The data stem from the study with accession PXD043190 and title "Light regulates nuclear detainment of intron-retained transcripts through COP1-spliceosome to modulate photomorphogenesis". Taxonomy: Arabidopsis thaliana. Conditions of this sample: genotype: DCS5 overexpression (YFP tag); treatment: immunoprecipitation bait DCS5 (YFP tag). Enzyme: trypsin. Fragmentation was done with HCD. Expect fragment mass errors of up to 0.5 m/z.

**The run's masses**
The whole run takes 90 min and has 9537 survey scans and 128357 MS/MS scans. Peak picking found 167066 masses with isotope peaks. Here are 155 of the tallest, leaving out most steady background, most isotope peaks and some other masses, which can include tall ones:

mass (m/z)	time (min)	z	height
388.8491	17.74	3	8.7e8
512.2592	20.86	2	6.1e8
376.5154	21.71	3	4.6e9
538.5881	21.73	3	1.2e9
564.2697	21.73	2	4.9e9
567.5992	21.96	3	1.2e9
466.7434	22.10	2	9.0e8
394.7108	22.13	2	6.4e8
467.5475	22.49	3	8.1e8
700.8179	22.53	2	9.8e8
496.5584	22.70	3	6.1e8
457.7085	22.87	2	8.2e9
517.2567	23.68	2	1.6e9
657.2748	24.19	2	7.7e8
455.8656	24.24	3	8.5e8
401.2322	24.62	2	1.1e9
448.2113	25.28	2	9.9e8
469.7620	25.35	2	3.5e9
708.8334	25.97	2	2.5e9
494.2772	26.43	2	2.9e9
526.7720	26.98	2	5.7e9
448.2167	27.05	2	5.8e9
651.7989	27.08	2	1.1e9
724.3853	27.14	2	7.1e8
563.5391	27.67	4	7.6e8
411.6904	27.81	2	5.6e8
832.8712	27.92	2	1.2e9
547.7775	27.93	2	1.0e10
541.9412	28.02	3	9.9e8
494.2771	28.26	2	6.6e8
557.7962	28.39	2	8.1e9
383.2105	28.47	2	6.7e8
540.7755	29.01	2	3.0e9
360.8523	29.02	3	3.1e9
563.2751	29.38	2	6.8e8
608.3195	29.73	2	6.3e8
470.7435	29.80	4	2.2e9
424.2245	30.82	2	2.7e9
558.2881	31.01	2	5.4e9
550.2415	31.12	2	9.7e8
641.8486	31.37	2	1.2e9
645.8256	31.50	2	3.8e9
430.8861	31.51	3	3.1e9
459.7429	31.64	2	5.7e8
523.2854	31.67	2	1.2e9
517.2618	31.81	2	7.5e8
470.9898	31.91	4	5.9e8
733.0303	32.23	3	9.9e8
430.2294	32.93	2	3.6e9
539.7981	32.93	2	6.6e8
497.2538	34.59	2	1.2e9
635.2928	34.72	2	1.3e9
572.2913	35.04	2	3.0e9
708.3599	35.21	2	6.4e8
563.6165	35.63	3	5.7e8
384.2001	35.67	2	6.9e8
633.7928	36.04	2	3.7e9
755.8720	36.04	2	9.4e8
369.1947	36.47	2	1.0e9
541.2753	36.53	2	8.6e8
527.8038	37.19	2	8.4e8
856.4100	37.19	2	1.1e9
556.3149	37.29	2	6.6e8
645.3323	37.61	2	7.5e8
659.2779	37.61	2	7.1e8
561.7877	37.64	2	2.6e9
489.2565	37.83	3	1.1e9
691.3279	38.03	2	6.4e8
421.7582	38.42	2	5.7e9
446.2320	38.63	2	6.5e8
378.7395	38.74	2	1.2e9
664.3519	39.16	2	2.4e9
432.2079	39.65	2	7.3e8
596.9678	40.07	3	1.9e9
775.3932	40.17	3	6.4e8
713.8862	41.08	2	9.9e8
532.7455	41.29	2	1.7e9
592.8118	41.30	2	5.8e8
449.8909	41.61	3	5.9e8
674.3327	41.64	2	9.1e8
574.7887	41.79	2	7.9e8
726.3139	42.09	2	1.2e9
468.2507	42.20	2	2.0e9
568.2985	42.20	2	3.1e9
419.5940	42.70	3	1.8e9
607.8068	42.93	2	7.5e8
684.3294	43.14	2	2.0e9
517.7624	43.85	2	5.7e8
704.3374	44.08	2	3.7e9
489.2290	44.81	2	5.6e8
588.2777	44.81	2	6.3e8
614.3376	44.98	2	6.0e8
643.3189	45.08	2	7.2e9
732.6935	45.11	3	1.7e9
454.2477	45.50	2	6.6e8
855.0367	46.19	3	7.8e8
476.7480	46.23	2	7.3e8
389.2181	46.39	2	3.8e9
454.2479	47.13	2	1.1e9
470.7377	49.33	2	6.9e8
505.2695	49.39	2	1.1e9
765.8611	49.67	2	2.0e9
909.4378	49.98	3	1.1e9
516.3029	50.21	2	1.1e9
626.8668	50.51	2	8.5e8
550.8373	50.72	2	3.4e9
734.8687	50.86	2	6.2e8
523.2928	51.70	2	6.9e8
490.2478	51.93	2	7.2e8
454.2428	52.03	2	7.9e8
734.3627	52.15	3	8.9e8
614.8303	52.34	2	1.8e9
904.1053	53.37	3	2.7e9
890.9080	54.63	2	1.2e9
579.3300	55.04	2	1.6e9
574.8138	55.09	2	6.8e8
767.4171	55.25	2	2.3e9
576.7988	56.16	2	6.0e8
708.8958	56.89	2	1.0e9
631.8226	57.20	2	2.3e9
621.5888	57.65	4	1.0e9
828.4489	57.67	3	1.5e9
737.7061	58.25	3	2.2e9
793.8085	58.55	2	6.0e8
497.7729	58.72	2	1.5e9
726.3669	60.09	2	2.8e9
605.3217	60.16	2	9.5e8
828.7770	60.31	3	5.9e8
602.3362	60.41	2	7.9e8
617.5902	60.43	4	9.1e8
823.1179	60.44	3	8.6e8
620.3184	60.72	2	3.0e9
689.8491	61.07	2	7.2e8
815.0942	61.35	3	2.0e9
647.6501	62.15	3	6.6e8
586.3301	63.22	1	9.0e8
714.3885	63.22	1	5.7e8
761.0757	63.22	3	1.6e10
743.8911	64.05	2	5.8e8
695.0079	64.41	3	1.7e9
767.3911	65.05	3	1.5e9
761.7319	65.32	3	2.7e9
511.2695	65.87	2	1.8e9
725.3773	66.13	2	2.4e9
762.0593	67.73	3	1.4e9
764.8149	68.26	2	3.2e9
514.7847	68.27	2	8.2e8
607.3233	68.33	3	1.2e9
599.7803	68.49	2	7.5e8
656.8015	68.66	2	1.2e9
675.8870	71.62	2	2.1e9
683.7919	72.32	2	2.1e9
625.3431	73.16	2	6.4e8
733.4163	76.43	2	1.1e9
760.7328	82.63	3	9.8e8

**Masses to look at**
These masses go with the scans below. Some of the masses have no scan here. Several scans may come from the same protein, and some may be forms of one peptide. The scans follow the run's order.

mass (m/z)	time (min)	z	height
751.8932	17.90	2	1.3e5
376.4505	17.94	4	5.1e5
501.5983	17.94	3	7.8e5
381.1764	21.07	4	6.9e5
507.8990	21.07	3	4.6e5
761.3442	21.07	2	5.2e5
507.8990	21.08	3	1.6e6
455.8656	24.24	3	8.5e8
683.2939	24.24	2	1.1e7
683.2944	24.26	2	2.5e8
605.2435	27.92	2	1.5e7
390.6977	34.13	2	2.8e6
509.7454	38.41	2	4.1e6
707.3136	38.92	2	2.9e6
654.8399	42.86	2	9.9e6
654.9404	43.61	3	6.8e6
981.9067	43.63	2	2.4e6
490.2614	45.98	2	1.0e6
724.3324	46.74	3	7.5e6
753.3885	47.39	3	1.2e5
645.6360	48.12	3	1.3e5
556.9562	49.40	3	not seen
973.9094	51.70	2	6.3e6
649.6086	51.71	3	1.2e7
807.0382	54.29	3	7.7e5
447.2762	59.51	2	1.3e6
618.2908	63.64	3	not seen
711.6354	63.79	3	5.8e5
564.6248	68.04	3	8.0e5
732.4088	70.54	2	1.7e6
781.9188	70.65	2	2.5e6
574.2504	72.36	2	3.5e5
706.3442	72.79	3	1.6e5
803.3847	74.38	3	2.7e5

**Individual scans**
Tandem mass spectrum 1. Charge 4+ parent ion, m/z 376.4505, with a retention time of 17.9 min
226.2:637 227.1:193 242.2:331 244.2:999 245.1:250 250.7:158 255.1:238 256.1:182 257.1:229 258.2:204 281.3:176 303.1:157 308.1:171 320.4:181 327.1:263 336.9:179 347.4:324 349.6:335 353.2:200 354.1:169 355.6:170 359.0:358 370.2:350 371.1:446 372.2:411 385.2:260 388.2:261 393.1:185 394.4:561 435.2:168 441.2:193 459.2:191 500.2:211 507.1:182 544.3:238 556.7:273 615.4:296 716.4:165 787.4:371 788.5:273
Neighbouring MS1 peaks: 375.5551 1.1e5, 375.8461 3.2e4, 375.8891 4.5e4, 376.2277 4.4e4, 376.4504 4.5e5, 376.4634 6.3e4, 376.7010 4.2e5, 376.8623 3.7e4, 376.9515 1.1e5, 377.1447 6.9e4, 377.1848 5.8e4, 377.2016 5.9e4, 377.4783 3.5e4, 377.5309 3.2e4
Assignment: QGSDASAVATDKKPK
Match confidence: firm, 99%
Lower-ranked matches: -
Assigned peaks:
ion	m/z
y2-H2O	226.2
y2	244.2
y4++	250.7
b3-H2O	255.1
b8++ or y6++	359.0
b4-H2O	370.2
b4-NH3	371.1
b9-H2O++ or y7-H2O++	385.2
b4	388.2
y7++ or b9++	394.4
b5-H2O	441.2
b5	459.2
y4	500.2
y5	615.4
y6	716.4
y7	787.4

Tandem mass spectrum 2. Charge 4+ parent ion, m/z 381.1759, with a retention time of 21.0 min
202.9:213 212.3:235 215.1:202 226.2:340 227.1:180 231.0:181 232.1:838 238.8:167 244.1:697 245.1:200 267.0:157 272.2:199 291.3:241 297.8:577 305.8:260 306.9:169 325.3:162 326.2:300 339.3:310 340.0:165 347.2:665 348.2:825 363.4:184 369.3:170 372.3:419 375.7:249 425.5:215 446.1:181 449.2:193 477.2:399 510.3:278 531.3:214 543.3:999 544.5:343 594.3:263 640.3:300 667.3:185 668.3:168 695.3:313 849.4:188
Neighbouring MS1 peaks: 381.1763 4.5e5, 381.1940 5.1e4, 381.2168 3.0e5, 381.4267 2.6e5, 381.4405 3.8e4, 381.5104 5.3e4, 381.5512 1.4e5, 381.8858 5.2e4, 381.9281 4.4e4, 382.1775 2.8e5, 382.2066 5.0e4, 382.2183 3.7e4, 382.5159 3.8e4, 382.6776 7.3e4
Assignment: REHGNTPGYYDGR
Match confidence: firm, 99%
Lower-ranked matches: -
Assigned peaks:
ion	m/z
b3++	212.3
y2	232.1
b5++	297.8
b6-H2O++	339.3
y3	347.2
b6++	348.2
b8++	425.5
y4	510.3
b5	594.3
b6	695.3
b8	849.4

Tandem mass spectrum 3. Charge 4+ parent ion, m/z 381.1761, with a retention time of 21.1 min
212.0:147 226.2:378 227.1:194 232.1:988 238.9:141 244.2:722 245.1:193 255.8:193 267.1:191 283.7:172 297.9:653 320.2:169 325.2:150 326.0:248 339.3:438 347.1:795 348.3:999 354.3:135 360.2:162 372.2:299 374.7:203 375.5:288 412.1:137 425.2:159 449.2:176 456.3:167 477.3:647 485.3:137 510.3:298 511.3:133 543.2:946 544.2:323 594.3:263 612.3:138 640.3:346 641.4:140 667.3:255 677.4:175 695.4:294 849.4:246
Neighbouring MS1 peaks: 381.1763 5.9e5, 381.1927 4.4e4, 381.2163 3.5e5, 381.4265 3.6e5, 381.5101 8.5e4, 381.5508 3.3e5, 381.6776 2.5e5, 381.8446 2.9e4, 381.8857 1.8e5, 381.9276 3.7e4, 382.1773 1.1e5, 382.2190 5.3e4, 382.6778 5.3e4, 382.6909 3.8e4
The same precursor as scan 2 and at about the same time. Recurring here: that scan's b5, b5++, b6, b6++, b8, y2, y3 and y4.
Assignment: REHGNTPGYYDGR
Match confidence: firm, 99%
Lower-ranked matches: -
Assigned peaks:
ion	m/z
b3++	212.0
y2	232.1
y4++	255.8
b5++	297.9
b6-H2O++	339.3
y3	347.1
b6++	348.3
y4	510.3
y4 13C	511.3
b5	594.3
b6	695.4
b8	849.4

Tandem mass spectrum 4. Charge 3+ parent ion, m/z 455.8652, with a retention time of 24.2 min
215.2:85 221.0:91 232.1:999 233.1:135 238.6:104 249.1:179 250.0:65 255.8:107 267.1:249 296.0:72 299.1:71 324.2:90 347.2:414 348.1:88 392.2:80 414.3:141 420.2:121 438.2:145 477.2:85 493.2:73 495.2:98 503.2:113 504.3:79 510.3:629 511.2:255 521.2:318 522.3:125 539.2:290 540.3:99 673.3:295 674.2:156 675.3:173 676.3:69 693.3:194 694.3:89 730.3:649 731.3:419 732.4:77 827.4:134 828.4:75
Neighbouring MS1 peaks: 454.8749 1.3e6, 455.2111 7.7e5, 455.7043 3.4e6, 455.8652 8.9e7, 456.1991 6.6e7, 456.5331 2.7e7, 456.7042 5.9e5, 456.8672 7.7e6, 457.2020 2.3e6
Relative to scan 2, the neutral mass is about 156.10 Da lighter. Recurring here: scan 2's y2, y3 and y4. Moved by the same mass: that scan's b5 to 438.2 (b4 here), b6 to 539.2 (b5 here), b8 to 693.3 (b7 here).
Assignment: EHGNTPGYYDGR
Match confidence: firm, 99%
Lower-ranked matches: -
Assigned peaks:
ion	m/z
y2	232.1
b2-H2O	249.1
y4++	255.8
b2	267.1
a3	296.0
b3	324.2
y3	347.2
y7++	414.3
b4	438.2
y4-NH3	493.2
y4	510.3
b5-H2O	521.2
b5-H2O 13C	522.3
b5	539.2
b5 13C	540.3
y5	673.3
y5 13C	674.2
b7-H2O	675.3
b7	693.3
b7 13C	694.3
y6	730.3
y7	827.4
y7 13C	828.4

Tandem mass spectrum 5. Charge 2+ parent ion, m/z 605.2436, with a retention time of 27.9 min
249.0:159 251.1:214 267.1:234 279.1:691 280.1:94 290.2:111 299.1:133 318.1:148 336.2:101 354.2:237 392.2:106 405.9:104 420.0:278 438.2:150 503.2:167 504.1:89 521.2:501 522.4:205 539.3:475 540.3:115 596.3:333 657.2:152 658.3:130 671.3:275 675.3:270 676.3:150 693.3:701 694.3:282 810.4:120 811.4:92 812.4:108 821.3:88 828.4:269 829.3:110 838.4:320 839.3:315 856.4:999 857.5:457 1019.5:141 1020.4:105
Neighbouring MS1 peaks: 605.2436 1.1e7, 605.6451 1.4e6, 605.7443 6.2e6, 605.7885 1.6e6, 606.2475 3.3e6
Relative to scan 4, the neutral mass is about 156.10 Da lighter. Shared peaks include scan 4's b2, b4, b5 and b7. Moved by the same mass: that scan's y4 to 354.2 (y3 here), y7 to 671.3 (y6 here).
Assignment: EHGNTPGYYDG
Match confidence: firm, 99%
Lower-ranked matches: -
Assigned peaks:
ion	m/z
b2	267.1
y3-H2O	336.2
y3	354.2
b4	438.2
b5-H2O	521.2
b5	539.3
b5 13C	540.3
p-H2O++	596.3
y6	671.3
b7-H2O	675.3
b7	693.3
b7 13C	694.3
a8	828.4
b8-H2O	838.4
b8	856.4
b8 13C	857.5
b9	1019.5
b9 13C	1020.4

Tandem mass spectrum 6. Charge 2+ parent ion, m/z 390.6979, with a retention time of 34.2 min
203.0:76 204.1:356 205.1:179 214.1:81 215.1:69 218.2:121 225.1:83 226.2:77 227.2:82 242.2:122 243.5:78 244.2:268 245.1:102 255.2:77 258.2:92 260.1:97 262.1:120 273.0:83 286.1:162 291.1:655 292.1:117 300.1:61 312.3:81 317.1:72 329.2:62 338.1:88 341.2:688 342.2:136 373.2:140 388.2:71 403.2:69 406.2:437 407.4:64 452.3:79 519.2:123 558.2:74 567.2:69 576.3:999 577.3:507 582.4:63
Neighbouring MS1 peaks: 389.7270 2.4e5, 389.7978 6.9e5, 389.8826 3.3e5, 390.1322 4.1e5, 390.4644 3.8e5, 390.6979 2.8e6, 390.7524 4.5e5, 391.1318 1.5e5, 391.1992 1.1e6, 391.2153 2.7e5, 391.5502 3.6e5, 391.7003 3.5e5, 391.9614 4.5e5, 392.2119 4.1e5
Assignment: GFGLDSGK
Match confidence: firm, 99%
Lower-ranked matches: -
Assigned peaks:
ion	m/z
y2	204.1
b2	205.1
b3-H2O	244.2
y5++	260.1
b3	262.1
y3	291.1
y4-H2O	388.2
y4	406.2
y4 13C	407.4
y5	519.2
y6-H2O	558.2
y6	576.3
y6 13C	577.3

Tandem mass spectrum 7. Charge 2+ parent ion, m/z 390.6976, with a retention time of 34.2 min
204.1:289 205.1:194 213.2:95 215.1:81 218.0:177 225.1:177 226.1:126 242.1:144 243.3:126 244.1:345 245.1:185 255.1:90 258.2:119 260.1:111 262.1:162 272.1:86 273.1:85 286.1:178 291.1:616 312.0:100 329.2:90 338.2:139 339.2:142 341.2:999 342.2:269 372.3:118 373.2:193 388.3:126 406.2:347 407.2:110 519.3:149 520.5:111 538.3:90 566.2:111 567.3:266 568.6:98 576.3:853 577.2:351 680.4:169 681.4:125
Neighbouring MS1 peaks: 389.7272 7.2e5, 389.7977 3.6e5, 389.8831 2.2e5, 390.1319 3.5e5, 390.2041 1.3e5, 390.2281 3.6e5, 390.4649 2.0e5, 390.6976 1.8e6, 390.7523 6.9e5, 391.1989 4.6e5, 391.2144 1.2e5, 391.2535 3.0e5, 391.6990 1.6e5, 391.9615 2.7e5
The same precursor as scan 6 and at about the same time. Shared peaks include scan 6's b2, b3, y2, y3, y4, y5 and y6.
Assignment: GFGLDSGK
Match confidence: firm, 99%
Lower-ranked matches: -
Assigned peaks:
ion	m/z
y2	204.1
b2	205.1
b3-H2O	244.1
b3	262.1
y3	291.1
y4	406.2
y4 13C	407.2
y5	519.3
y6	576.3

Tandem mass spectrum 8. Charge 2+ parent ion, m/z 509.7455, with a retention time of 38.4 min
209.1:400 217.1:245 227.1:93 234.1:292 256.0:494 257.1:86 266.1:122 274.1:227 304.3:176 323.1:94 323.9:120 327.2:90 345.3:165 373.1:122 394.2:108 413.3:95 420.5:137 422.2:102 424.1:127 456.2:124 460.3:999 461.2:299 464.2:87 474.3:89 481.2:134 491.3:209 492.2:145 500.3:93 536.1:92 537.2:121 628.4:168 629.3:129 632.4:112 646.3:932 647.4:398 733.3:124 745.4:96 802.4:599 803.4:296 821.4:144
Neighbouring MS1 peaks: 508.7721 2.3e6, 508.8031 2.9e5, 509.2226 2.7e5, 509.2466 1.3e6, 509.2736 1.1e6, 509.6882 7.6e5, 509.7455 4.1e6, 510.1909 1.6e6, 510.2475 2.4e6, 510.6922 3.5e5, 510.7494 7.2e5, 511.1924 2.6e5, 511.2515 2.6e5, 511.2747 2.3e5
Assignment: DTGVWPESK
Match confidence: firm, 99%
Lower-ranked matches: -
Assigned peaks:
ion	m/z
b2	217.1
y2	234.1
b3-H2O	256.0
b3	274.1
b4	373.1
y4	460.3
y4 13C	461.2
y5	646.3
y5 13C	647.4
y6	745.4
y7	802.4
y7 13C	803.4

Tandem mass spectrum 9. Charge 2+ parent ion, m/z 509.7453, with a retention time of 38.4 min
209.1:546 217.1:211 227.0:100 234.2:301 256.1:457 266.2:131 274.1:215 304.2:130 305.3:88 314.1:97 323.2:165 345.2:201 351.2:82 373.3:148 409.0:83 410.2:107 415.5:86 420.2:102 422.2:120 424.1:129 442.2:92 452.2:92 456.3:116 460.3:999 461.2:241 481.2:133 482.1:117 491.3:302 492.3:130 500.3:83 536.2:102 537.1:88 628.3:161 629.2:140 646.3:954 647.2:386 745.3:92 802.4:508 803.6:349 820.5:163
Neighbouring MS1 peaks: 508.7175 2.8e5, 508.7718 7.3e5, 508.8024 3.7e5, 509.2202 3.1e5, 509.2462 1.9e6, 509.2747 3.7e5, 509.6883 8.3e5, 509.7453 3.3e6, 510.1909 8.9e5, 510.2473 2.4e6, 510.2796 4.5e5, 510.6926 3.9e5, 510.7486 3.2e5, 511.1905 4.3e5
Same precursor as scan 8 and at about the same time. Recurring here: scan 8's b2, b3, y2, y4, y5, y6 and y7.
Assignment: DTGVWPESK
Match confidence: firm, 99%
Lower-ranked matches: -
Assigned peaks:
ion	m/z
b2	217.1
y2	234.2
b3-H2O	256.1
b3	274.1
y3-H2O or a4	345.2
y6++ or b4	373.3
y8++	452.2
y4	460.3
y4 13C	461.2
y5-H2O or a6	628.3
y5	646.3
y5 13C	647.2
y6	745.3
y7	802.4

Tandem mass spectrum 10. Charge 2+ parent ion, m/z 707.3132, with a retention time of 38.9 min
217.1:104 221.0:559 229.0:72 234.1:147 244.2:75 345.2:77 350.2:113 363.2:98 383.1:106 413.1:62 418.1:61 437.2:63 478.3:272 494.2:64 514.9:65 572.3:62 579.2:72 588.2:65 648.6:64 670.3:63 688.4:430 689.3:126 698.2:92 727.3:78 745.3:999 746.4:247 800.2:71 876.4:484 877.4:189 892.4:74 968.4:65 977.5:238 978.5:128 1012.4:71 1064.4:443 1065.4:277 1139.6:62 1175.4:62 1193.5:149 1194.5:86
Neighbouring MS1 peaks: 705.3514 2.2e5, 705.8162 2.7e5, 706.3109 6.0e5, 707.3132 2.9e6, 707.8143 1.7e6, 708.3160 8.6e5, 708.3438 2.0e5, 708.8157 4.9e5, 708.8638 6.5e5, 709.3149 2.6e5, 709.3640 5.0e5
Assignment: GYESTMGPIDESK
Match confidence: firm, 99%
Lower-ranked matches: -
Assigned peaks:
ion	m/z
y2-NH3	217.1
b2	221.0
y2	234.1
y3-H2O	345.2
b3	350.2
y3	363.2
b4	437.2
y4	478.3
y11-H2O++	588.2
y6	688.4
y6 13C	689.3
p-H2O++	698.2
y7-H2O	727.3
y7	745.3
y7 13C	746.4
y8	876.4
y8 13C	877.4
y9	977.5
y9 13C	978.5
y10	1064.4
y10 13C	1065.4
y11-H2O	1175.4
y11	1193.5
y11 13C	1194.5

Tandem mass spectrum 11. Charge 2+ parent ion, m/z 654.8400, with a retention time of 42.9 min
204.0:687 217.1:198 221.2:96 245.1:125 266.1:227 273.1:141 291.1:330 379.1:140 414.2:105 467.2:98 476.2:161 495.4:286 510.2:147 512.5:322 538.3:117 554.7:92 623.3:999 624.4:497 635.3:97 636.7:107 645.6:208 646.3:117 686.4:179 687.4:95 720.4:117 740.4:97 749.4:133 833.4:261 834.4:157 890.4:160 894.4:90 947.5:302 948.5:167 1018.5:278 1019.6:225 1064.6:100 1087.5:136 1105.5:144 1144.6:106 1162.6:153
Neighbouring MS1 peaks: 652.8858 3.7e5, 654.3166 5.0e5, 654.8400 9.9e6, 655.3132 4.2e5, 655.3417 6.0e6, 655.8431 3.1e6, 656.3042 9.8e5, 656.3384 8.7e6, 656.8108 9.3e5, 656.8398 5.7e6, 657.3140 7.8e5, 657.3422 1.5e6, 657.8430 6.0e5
Assignment: IMIHQPLGGASGQ
Match confidence: firm, 99%
Lower-ranked matches: -
Assigned peaks:
ion	m/z
y2	204.0
a2	217.1
b2	245.1
y3-H2O	273.1
y3	291.1
a4	467.2
y6 or y10++	476.2
b5	623.3
b5 13C	624.4
y8	686.4
y8 13C	687.4
b6	720.4
b7	833.4
b7 13C	834.4
b8	890.4
b9	947.5
b9 13C	948.5
b10	1018.5
b10 13C	1019.6
y11	1064.6
b11-H2O	1087.5
b11	1105.5
b12-H2O	1144.6
b12	1162.6

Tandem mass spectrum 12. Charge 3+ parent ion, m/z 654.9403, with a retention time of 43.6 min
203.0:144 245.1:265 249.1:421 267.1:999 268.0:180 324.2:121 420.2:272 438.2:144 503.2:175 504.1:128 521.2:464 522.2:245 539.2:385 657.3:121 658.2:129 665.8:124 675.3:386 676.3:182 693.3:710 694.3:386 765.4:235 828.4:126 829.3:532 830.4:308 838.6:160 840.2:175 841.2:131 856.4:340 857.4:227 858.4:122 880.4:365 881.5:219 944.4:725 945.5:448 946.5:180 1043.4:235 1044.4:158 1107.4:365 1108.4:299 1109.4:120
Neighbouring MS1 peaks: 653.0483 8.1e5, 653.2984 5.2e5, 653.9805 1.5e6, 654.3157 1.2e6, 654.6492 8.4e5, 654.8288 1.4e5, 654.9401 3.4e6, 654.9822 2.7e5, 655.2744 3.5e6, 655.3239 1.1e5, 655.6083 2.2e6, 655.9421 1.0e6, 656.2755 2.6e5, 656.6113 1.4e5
Compared with scan 4, the neutral mass is about 597.23 Da heavier. Shared peaks include scan 4's b3, b4, b5 and b7. Shifted by that mass: scan 4's y2 to 829.3 (y6 here), y3 to 944.4 (y7 here), y4 to 1107.4 (y8 here).
Assignment: EHGNTPGYYDGRYWTM(ox)
Match confidence: good, 90%
Lower-ranked matches: EHGNTPGYYDGRYW(ox)TM (speculative, 5%)
Assigned peaks (first sequence):
ion	m/z
b2-H2O or y2-H2O	249.1
y2 or b2	267.1
b3	324.2
b4	438.2
b5-H2O	521.2
b5	539.2
b12-NH3++ or b12-H2O++	665.8
b7-H2O	675.3
b7-H2O 13C	676.3
b7	693.3
b7 13C	694.3
y6	829.3
y6 13C	830.4
b8	856.4
b8 13C	857.4
y7	944.4
y7 13C	945.5
y8	1107.4
y8 13C	1108.4

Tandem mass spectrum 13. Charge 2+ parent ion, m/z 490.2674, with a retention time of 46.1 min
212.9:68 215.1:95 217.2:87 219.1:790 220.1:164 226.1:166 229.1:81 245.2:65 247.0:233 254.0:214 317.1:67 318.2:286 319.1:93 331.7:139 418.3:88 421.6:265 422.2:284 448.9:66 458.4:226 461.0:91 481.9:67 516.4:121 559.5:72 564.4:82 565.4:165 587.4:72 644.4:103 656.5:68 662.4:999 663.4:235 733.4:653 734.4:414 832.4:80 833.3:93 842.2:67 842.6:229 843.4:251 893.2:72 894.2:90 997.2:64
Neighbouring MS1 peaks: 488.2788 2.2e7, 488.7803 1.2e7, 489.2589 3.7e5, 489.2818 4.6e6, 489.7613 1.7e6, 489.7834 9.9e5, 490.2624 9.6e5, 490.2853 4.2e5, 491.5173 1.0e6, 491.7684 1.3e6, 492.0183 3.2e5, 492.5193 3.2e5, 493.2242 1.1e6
Assignment: M(ox)VAPFTGLK
Match confidence: firm, 99%
Lower-ranked matches: -
Assigned peaks:
ion	m/z
a2	219.1
b2-H2O	229.1
b2	247.0
y3	317.1
b3	318.2
y6++	331.7
y4	418.3
y5	565.4
y6-H2O	644.4
y6	662.4
y7	733.4
y8	832.4
b8	833.3

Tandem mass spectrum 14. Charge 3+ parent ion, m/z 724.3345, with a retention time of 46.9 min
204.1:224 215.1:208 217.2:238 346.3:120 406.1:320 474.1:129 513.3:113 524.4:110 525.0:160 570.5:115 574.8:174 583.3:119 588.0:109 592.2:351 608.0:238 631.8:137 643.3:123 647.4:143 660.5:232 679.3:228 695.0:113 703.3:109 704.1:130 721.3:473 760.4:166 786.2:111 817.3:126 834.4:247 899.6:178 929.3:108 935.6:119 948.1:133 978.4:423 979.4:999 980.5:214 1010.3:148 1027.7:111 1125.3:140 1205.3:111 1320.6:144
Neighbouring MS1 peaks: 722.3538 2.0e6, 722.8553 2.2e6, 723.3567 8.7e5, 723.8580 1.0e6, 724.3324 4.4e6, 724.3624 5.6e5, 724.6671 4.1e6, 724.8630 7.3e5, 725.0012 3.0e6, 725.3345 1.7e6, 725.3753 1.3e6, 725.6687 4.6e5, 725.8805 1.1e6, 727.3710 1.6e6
Assignment: VDSSKPSGSNSFGSIEWSDGK
Match confidence: good, 90%
Lower-ranked matches: -
Assigned peaks:
ion	m/z
y2	204.1
b2	215.1
y4	406.1
y5	592.2
b14-H2O++	660.5
y6-H2O	703.3
y6	721.3
y7-NH3 or a9	817.3
y7	834.4
y18++	935.6
y9	978.4
y19++	979.4
y10	1125.3

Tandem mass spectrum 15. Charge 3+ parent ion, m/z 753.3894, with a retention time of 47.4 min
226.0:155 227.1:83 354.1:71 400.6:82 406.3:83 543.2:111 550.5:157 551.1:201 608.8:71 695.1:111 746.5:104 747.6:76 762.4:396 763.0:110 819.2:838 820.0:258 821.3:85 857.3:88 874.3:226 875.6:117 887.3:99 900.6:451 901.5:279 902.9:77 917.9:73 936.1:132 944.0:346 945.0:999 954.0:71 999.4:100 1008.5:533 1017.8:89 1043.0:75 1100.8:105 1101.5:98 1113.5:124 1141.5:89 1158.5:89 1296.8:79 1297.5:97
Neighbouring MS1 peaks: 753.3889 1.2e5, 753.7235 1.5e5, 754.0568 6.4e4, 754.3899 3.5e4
Assignment: ENQSYLARPVPEQNSSLGLR
Match confidence: firm, 99%
Lower-ranked matches: -
Assigned peaks:
ion	m/z
b3-H2O	354.1
y10++	551.1
y7	746.5
y14++	762.4
y15++	819.2
b15++ or y8-NH3	857.3
y8	874.3
y16++	900.6
y17++	944.0
y18-H2O++ or y18-NH3++	999.4
y18++	1008.5
y10	1100.8
b10	1158.5
y12	1296.8

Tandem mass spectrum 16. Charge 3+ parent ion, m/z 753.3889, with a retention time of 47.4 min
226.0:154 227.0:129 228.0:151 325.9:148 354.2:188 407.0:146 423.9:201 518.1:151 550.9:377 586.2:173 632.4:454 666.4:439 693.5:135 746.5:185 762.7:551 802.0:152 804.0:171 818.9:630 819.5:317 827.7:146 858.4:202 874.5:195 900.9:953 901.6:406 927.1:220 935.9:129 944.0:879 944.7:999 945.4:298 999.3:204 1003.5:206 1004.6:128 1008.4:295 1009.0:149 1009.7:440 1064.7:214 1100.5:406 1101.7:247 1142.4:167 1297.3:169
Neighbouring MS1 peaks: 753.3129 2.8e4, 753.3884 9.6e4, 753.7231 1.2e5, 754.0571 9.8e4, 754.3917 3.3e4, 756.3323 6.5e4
Same precursor as scan 15 and at about the same time. Recurring here: that scan's y7, y8, y10, y10++, y14++, y15++, y17++ and y18++.
Assignment: ENQSYLARPVPEQNSSLGLR
Match confidence: firm, 99%
Lower-ranked matches: -
Assigned peaks:
ion	m/z
b2-H2O	226.0
b3-H2O	354.2
y10++	550.9
y6	632.4
y7	746.5
y14++	762.7
y15++	818.9
y8	874.5
b16++ or y16++	900.9
y17++	944.0
b8-NH3	945.4
y18-H2O++	999.3
y9	1003.5
y9 13C	1004.6
y18++	1008.4
y10	1100.5
y10 13C	1101.7

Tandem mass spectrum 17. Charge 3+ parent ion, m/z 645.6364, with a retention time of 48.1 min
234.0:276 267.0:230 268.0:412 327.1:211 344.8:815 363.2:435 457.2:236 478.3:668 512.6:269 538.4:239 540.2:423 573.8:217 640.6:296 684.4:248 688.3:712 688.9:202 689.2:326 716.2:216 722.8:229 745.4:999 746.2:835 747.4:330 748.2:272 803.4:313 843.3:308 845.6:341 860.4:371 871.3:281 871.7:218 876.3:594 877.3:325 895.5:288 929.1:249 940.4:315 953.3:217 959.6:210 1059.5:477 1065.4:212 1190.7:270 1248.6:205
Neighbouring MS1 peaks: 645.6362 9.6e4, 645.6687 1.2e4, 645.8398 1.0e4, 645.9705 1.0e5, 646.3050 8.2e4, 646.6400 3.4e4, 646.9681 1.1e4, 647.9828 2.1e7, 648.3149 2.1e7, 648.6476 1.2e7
Against scan 10, this peptide measures about 521.28 Da heavier. Shared peaks include that scan's y2, y3, y4, y6, y7 and y8. Shifted by that mass: that scan's b3 to 871.3 (b7 here).
Assignment: FFARGYESTMGPIDESK
Match confidence: good, 90%
Lower-ranked matches: -
Assigned peaks:
ion	m/z
y2	234.0
a2	267.0
y6++	344.8
y3	363.2
y4	478.3
y6	688.3
y7	745.4
b7	871.3
y8	876.3
y8 13C	877.3
b9	1059.5
b10	1190.7

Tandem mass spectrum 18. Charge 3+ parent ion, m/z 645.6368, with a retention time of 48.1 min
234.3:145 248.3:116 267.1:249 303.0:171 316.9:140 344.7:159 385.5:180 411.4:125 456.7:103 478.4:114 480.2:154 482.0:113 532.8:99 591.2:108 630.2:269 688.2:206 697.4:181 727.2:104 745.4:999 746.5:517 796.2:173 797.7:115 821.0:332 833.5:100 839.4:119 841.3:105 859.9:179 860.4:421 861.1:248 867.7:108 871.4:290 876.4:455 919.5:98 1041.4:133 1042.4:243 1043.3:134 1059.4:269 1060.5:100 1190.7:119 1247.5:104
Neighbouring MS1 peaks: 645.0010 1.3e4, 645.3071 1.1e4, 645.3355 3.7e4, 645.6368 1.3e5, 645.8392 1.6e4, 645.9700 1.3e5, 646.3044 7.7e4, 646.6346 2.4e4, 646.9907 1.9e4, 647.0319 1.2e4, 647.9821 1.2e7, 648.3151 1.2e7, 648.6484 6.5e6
Same precursor as scan 17 and at about the same time. Recurring here: scan 17's b9, b10, y2, y4, y6, y6++, y7 and y8.
Assignment: FFARGYESTMGPIDESK
Match confidence: firm, 99%
Lower-ranked matches: -
Assigned peaks:
ion	m/z
y2	234.3
a2	267.1
y6++	344.7
y4	478.4
b8++ or y9-H2O++	480.2
y10++	532.8
y5	591.2
y6	688.2
y7	745.4
y7 13C	746.5
y15++	821.0
b7	871.4
y8	876.4
b9	1059.4
b9 13C	1060.5
b10	1190.7
b11	1247.5

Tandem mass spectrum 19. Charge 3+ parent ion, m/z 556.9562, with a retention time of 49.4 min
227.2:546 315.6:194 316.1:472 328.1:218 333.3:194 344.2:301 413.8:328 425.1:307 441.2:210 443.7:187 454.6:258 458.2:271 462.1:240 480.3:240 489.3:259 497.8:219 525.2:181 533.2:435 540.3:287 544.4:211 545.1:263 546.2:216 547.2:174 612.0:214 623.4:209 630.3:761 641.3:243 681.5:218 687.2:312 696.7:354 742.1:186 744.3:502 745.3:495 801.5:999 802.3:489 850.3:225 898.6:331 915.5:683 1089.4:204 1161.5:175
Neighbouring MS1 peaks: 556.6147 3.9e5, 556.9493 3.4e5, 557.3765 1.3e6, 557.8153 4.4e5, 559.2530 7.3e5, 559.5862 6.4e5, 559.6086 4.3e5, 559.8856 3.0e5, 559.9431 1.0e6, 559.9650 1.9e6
Assignment: LLTTDPLNGGGPAEASR
Match confidence: firm, 99%
Lower-ranked matches: -
Assigned peaks:
ion	m/z
b2	227.2
y6++	315.6
b3	328.1
y3	333.3
y7++	344.2
y10++	458.2
y4	462.1
y5	533.2
b5	544.4
y13-H2O++	612.0
b6-H2O	623.4
y6	630.3
b6	641.3
y7	687.2
y8	744.3
y9	801.5
y10	915.5

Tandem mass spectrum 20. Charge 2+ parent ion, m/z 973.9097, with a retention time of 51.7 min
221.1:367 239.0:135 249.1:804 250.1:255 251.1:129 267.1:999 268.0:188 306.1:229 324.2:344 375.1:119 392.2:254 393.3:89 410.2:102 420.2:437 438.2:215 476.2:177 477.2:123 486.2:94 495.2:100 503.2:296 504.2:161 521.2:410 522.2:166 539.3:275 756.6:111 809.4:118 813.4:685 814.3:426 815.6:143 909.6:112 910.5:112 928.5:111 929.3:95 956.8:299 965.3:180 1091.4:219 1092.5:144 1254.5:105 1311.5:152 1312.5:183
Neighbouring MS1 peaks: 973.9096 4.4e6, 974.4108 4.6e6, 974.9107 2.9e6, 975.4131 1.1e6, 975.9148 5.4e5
Relative to scan 12, this peptide measures about 15.99 Da lighter. Shared peaks include that scan's b3, b4 and b5. Moved by the same mass: that scan's y6 to 813.4, y7 to 928.5, y8 to 1091.4.
Assignment: EHGNTPGYYDGRYWTM
Match confidence: firm, 99%
Lower-ranked matches: -
Assigned peaks:
ion	m/z
a2	239.0
b2-H2O	249.1
y2	251.1
b2	267.1
b3-H2O	306.1
b3	324.2
a4	410.2
b4-H2O	420.2
b4	438.2
b5-H2O	521.2
b5	539.3
y6	813.4
y6 13C	814.3
y15++	909.6
y7-H2O	910.5
y7	928.5
y8	1091.4
y8 13C	1092.5
y9	1254.5
y10	1311.5

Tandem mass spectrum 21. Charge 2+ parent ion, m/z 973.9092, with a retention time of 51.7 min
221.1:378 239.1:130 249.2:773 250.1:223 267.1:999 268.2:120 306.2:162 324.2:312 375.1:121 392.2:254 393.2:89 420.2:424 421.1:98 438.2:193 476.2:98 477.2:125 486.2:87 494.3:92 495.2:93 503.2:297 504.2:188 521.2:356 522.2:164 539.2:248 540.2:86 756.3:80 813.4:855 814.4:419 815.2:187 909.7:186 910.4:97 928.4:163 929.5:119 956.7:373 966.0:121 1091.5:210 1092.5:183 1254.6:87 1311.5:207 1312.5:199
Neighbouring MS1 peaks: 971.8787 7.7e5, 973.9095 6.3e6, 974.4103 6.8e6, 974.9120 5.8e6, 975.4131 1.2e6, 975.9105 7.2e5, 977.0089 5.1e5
Same precursor as scan 20 and at about the same time. Shared peaks include scan 20's b4, b5, y6, y7, y8, y9, y10 and y15++.
Assignment: EHGNTPGYYDGRYWTM
Match confidence: firm, 99%
Lower-ranked matches: -
Assigned peaks:
ion	m/z
a2	239.1
b2-H2O	249.2
b2	267.1
b3-H2O	306.2
b3	324.2
b4-H2O	420.2
b4	438.2
b5-H2O	521.2
b5	539.2
b5 13C	540.2
y5	756.3
y6	813.4
y6 13C	814.4
y15++	909.7
y7-H2O	910.4
y7	928.4
y7 13C	929.5
y8	1091.5
y8 13C	1092.5
y9	1254.6
y10	1311.5
y10 13C	1312.5

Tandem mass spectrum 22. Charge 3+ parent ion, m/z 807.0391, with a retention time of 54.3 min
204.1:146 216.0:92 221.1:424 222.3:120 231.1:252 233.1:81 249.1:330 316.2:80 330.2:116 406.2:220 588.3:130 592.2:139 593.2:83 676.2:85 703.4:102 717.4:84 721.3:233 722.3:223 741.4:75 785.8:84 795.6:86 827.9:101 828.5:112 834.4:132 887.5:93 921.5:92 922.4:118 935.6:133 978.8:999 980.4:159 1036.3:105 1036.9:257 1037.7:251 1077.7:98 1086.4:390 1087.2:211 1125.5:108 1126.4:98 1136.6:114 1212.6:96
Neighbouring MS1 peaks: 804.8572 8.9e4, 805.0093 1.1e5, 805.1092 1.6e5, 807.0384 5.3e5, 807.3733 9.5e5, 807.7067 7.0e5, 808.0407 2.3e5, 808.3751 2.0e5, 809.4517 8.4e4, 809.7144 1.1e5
Against scan 14, this peptide measures about 248.11 Da heavier. Shared peaks include scan 14's y2, y4, y5, y6, y7, y10 and y18++.
Assignment: FTVDSSKPSGSNSFGSIEWSDGK
Match confidence: firm, 99%
Lower-ranked matches: -
Assigned peaks:
ion	m/z
y2	204.1
a2	221.1
b2-H2O	231.1
b2	249.1
b3-H2O	330.2
y4	406.2
y5	592.2
y6	721.3
y16++	827.9
y7	834.4
y8	921.5
y18++	935.6
y19++	978.8
y20++	1036.9
y21++	1086.4
y10	1125.5
y10 13C	1126.4
y22++	1136.6
y11	1212.6

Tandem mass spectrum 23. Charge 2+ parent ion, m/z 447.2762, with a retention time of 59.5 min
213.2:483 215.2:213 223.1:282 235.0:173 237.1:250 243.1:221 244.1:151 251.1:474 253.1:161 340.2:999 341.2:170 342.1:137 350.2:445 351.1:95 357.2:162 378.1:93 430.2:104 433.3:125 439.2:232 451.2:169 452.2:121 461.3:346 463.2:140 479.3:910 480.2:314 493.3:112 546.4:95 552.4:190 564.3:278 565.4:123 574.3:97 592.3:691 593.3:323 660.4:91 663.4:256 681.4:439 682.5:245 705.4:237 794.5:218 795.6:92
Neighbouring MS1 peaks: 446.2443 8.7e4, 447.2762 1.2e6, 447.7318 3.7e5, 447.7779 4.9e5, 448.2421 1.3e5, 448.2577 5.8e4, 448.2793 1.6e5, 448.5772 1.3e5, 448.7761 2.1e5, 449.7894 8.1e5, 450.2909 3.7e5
Assignment: VLELVHIA
Match confidence: firm, 99%
Lower-ranked matches: -
Assigned peaks:
ion	m/z
b2	213.2
y3	340.2
y4	439.2
y5	552.4
y6-H2O or a6	663.4
y6	681.4
y6 13C	682.5
y7	794.5
y7 13C	795.6

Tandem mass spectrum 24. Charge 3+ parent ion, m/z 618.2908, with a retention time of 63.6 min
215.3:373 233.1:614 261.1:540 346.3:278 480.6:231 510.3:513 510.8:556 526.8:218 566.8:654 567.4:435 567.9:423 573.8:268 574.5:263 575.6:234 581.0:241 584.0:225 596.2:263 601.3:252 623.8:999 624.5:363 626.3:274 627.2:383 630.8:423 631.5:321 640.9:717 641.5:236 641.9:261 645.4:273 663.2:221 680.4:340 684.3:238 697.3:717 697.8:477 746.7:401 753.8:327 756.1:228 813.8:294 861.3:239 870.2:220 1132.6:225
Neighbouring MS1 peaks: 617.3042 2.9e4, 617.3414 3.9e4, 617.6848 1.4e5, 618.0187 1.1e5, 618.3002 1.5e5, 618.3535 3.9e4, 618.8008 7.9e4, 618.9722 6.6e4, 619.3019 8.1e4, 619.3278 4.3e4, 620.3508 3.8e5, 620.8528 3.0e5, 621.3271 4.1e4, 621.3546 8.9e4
Assignment: LISKFEDAWGDDDDVK
Match confidence: tentative, 50%
Lower-ranked matches: none of these (tentative, 50%)
Assigned peaks:
ion	m/z
y9++	510.8
b10++	574.5
y15+++	581.0
b12-H2O++	680.4
b13++	746.7
y14++	813.8
y15++	870.2

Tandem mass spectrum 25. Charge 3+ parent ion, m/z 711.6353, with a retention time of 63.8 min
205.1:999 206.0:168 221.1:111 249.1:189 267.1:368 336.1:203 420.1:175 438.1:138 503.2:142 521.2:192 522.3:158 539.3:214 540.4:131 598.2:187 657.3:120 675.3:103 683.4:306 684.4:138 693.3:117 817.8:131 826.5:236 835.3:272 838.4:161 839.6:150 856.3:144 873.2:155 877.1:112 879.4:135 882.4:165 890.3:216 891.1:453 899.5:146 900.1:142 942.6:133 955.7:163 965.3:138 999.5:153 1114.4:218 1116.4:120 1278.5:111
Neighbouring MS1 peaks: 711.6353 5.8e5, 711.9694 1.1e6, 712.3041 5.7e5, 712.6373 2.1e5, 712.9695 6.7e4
Compared with scan 20, the neutral mass is about 186.08 Da heavier. Shared peaks include that scan's b2, b4 and b5. Moved by the same mass: that scan's y6 to 999.5 (y7 here), y7 to 1114.4 (y8 here).
Assignment: EHGNTPGYYDGRYWTMW
Match confidence: firm, 99%
Lower-ranked matches: -
Assigned peaks:
ion	m/z
y1	205.1
b2-H2O	249.1
b2	267.1
y2	336.1
b4	438.1
b5-H2O	521.2
b5	539.3
b7-H2O	675.3
b7	693.3
b8	856.3
b15++	899.5
b16++	965.3
y7	999.5
y8	1114.4
b10-H2O	1116.4

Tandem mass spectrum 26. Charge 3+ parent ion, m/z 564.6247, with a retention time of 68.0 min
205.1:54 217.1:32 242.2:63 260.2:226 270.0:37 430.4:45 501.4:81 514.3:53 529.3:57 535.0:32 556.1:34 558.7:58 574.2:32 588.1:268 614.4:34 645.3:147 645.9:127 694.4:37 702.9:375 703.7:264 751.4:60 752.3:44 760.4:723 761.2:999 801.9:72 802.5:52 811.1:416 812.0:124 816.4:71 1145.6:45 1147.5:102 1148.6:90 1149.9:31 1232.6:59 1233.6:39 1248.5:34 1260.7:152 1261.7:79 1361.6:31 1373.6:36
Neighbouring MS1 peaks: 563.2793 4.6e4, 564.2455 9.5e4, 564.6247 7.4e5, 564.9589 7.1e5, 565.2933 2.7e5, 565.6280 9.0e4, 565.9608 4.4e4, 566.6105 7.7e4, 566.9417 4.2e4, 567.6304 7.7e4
Assignment: ATDDDFQRELAGILK
Match confidence: firm, 99%
Lower-ranked matches: -
Assigned peaks:
ion	m/z
y2-H2O	242.2
y2	260.2
b3-H2O	270.0
y4	430.4
y5	501.4
y9++	514.3
p-H2O+++	558.7
y10++	588.1
y6	614.4
y11++	645.3
y12++	702.9
y13-H2O++	751.4
y13++	760.4
y14++	811.1

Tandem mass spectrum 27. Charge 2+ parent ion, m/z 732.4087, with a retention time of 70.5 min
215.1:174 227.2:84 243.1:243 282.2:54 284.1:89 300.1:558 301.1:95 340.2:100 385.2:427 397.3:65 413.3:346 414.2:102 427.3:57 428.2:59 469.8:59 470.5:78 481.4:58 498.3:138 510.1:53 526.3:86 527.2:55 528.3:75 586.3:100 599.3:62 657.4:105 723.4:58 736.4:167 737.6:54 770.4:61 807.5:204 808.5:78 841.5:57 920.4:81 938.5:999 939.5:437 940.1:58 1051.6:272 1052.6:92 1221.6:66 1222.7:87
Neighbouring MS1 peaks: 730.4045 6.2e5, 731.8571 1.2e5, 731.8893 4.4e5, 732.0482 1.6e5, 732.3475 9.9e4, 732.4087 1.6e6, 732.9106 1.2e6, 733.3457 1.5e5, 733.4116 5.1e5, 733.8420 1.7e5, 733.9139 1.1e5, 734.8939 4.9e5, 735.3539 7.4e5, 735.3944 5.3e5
Assignment: LEGIIPALETSHAL
Match confidence: firm, 99%
Lower-ranked matches: -
Assigned peaks:
ion	m/z
a2	215.1
b2	243.1
b3-H2O	282.2
b3	300.1
y3	340.2
a4	385.2
b4	413.3
b4 13C	414.2
y4	427.3
y9++	469.8
a5	498.3
b5	526.3
y5	528.3
y6	657.4
p-H2O++	723.4
y7	770.4
b8	807.5
b8 13C	808.5
y8	841.5
y9	938.5
y9 13C	939.5
y10	1051.6
y10 13C	1052.6
y12	1221.6

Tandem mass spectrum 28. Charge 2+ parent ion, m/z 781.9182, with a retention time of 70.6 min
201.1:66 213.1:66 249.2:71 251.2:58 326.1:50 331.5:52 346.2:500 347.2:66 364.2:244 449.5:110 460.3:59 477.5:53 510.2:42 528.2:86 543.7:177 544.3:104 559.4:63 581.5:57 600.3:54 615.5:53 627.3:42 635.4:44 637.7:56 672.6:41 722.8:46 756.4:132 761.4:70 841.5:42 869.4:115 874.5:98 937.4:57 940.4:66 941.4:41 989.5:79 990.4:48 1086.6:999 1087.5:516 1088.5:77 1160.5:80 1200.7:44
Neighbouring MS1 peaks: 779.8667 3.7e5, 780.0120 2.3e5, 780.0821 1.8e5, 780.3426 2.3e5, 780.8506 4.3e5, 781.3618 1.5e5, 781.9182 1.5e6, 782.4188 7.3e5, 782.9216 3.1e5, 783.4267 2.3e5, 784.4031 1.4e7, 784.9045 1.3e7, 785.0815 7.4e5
Assignment: LSYLPDLSDVELAK
Match confidence: firm, 99%
Lower-ranked matches: -
Assigned peaks:
ion	m/z
b3-H2O	346.2
b3	364.2
y4	460.3
y10++	543.7
y5	559.4
y11++	600.3
y7	761.4
y8	874.5
y9	989.5
y9 13C	990.4
y10	1086.6
y10 13C	1087.5

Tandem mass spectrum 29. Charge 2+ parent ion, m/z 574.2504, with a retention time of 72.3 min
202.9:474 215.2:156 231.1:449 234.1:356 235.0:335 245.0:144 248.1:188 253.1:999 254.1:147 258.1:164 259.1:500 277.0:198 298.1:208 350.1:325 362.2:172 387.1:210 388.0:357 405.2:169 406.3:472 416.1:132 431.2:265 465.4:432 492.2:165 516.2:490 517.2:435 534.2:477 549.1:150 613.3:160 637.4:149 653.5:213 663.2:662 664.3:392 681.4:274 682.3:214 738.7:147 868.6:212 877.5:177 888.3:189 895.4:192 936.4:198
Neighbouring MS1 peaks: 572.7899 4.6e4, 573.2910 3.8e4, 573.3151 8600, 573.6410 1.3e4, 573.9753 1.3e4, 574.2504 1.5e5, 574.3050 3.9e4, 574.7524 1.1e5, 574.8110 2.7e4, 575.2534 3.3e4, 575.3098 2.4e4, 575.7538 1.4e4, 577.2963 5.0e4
Assignment: QFEEFVDSF
Match confidence: firm, 99%
Lower-ranked matches: -
Assigned peaks:
ion	m/z
a2	248.1
y2	253.1
b2-H2O	258.1
b2-NH3	259.1
b3-H2O	387.1
b3	405.2
b4-H2O	516.2
b4	534.2
b5-H2O	663.2
b5	681.4
b7-H2O	877.5
b7	895.4

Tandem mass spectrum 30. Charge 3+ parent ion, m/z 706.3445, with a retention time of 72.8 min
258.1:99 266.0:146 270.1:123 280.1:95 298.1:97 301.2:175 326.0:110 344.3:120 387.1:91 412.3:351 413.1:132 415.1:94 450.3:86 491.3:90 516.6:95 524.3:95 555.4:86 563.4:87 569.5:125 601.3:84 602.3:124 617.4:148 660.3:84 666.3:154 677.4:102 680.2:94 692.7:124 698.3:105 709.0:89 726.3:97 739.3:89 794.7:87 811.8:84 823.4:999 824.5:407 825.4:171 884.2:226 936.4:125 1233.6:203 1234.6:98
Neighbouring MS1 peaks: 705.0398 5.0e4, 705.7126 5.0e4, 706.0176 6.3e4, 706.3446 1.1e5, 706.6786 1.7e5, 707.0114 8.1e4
Assignment: VDEAWPSVPSILPSDAYDR
Match confidence: firm, 99%
Lower-ranked matches: -
Assigned peaks:
ion	m/z
b3-H2O	326.0
b3	344.3
y7++	412.3
b4	415.1
b9++	491.3
y4	524.3
b5	601.3
y11++	617.4
b6	698.3
y6	726.3
y7	823.4
y7 13C	824.5
y8	936.4
y11	1233.6
y11 13C	1234.6

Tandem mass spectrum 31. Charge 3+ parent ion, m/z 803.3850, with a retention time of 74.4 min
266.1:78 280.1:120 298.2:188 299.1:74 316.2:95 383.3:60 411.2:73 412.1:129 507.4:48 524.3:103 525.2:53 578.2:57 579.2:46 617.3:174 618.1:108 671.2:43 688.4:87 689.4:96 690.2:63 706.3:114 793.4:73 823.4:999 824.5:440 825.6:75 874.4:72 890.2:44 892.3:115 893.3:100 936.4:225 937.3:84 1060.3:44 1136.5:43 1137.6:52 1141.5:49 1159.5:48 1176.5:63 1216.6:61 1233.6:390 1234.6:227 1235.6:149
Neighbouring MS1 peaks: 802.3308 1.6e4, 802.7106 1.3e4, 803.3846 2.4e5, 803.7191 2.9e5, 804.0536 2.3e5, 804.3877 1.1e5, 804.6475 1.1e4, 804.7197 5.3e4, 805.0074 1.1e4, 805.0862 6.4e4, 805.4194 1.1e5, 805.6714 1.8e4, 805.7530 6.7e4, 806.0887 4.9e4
Against scan 30, this peptide measures about 291.12 Da heavier. Recurring here: that scan's y4, y7, y7++, y8 and y11. Shifted by that mass: that scan's b4 to 706.3 (b6 here), b5 to 892.3 (b7 here).
Assignment: QYVDEAWPSVPSILPSDAYDR
Match confidence: good, 90%
Lower-ranked matches: -
Assigned peaks:
ion	m/z
y7++	412.1
y4	524.3
y11++ or b5-H2O	617.3
b6-H2O	688.4
b6	706.3
b14++	793.4
y7	823.4
y7 13C	824.5
b7-H2O	874.4
b7	892.3
y8	936.4
y8 13C	937.3
b19++	1060.3
y10	1136.5
y11-NH3	1216.6
y11	1233.6
y11 13C	1234.6

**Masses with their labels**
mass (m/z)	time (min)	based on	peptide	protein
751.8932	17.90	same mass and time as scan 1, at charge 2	QGSDASAVATDKKPK	ndhS
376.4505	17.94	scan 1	QGSDASAVATDKKPK	ndhS
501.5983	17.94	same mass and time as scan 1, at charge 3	QGSDASAVATDKKPK	ndhS
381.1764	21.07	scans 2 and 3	REHGNTPGYYDGR	RBCS-2B (or a close relative)
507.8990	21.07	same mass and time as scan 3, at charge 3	REHGNTPGYYDGR	RBCS-2B (or a close relative)
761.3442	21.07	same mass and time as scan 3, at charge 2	REHGNTPGYYDGR	RBCS-2B (or a close relative)
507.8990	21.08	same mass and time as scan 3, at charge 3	REHGNTPGYYDGR	RBCS-2B (or a close relative)
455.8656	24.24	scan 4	EHGNTPGYYDGR	RBCS-2B (or a close relative)
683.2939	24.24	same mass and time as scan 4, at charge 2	EHGNTPGYYDGR	RBCS-2B (or a close relative)
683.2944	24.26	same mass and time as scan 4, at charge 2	EHGNTPGYYDGR	RBCS-2B (or a close relative)
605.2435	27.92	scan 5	EHGNTPGYYDG	RBCS-2B (or a close relative)
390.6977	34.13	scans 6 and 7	GFGLDSGK	TSB1 (or a close relative)
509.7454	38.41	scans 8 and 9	DTGVWPESK	SBT1.7 (or a close relative)
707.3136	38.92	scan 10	GYESTMGPIDESK	SBT1.7
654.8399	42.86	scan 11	IMIHQPLGGASGQ	CLPP4
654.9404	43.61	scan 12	EHGNTPGYYDGRYWTM(ox) (site uncertain)	RBCS-2B (or a close relative)
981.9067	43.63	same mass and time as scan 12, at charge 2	EHGNTPGYYDGRYWTM(ox) (site uncertain)	RBCS-2B (or a close relative)
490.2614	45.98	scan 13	M(ox)VAPFTGLK	RBCS-2B (or a close relative)
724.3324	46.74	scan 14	VDSSKPSGSNSFGSIEWSDGK	SBT1.7
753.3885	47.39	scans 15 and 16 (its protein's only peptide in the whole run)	ENQSYLARPVPEQNSSLGLR	MSSP1 (rests on one peptide)
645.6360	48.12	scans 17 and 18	FFARGYESTMGPIDESK	SBT1.7
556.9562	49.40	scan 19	LLTTDPLNGGGPAEASR	ZFYVE26-like TPR repeats domain-containing protein (A0A5S9X165)
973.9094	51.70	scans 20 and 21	EHGNTPGYYDGRYWTM	RBCS-2B (or a close relative)
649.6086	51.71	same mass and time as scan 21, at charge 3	EHGNTPGYYDGRYWTM	RBCS-2B (or a close relative)
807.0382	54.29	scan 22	FTVDSSKPSGSNSFGSIEWSDGK	SBT1.7
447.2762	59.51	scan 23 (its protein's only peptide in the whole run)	VLELVHIA	SHM2 (rests on one peptide)
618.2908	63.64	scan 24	LISKFEDAWGDDDDVK (uncertain)	S-adenosyl-L-methionine-dependent methyltransferases superfamily protein (F4I0B5), if the peptide is right
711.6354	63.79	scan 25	EHGNTPGYYDGRYWTMW	RBCS-2B (or a close relative)
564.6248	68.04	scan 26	ATDDDFQRELAGILK	TSB1
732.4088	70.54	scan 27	LEGIIPALETSHAL	TSB1 (or a close relative)
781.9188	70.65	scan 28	LSYLPDLSDVELAK	RBCS-2B (or a close relative)
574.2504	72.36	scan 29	QFEEFVDSF	PDIL5-2
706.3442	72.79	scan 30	VDEAWPSVPSILPSDAYDR	GSTU13
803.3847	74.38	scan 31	QYVDEAWPSVPSILPSDAYDR	GSTU13

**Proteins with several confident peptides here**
- Scans 2, 3, 4, 5, 12, 13, 20, 21, 25 and 28: 7 peptides of Ribulose bisphosphate carboxylase small subunit 2B, chloroplastic (RBCS-2B, P10797). These scans cover residues 20-28, 70-83 and 108-125 of its 181 residues. Each could also come from a close relative.
- Scans 6, 7, 26 and 27: 3 peptides of Tryptophan synthase beta chain 1, chloroplastic (TSB1, P14671). These scans cover residues 108-122, 337-344 and 420-433 of its 470 residues. 2 of the peptides could also come from a close relative.
- Scans 8, 9, 10, 14, 17, 18 and 22: 5 peptides of Subtilisin-like protease SBT1.7 (SBT1.7, O65351). These scans cover residues 139-147, 185-201 and 723-745 of its 757 residues. 1 of the peptides could also come from a close relative.
- Scans 30 and 31: 2 peptides of Glutathione S-transferase U13 (GSTU13, Q9FUS6). These scans cover residues 76-96 of its 227 residues.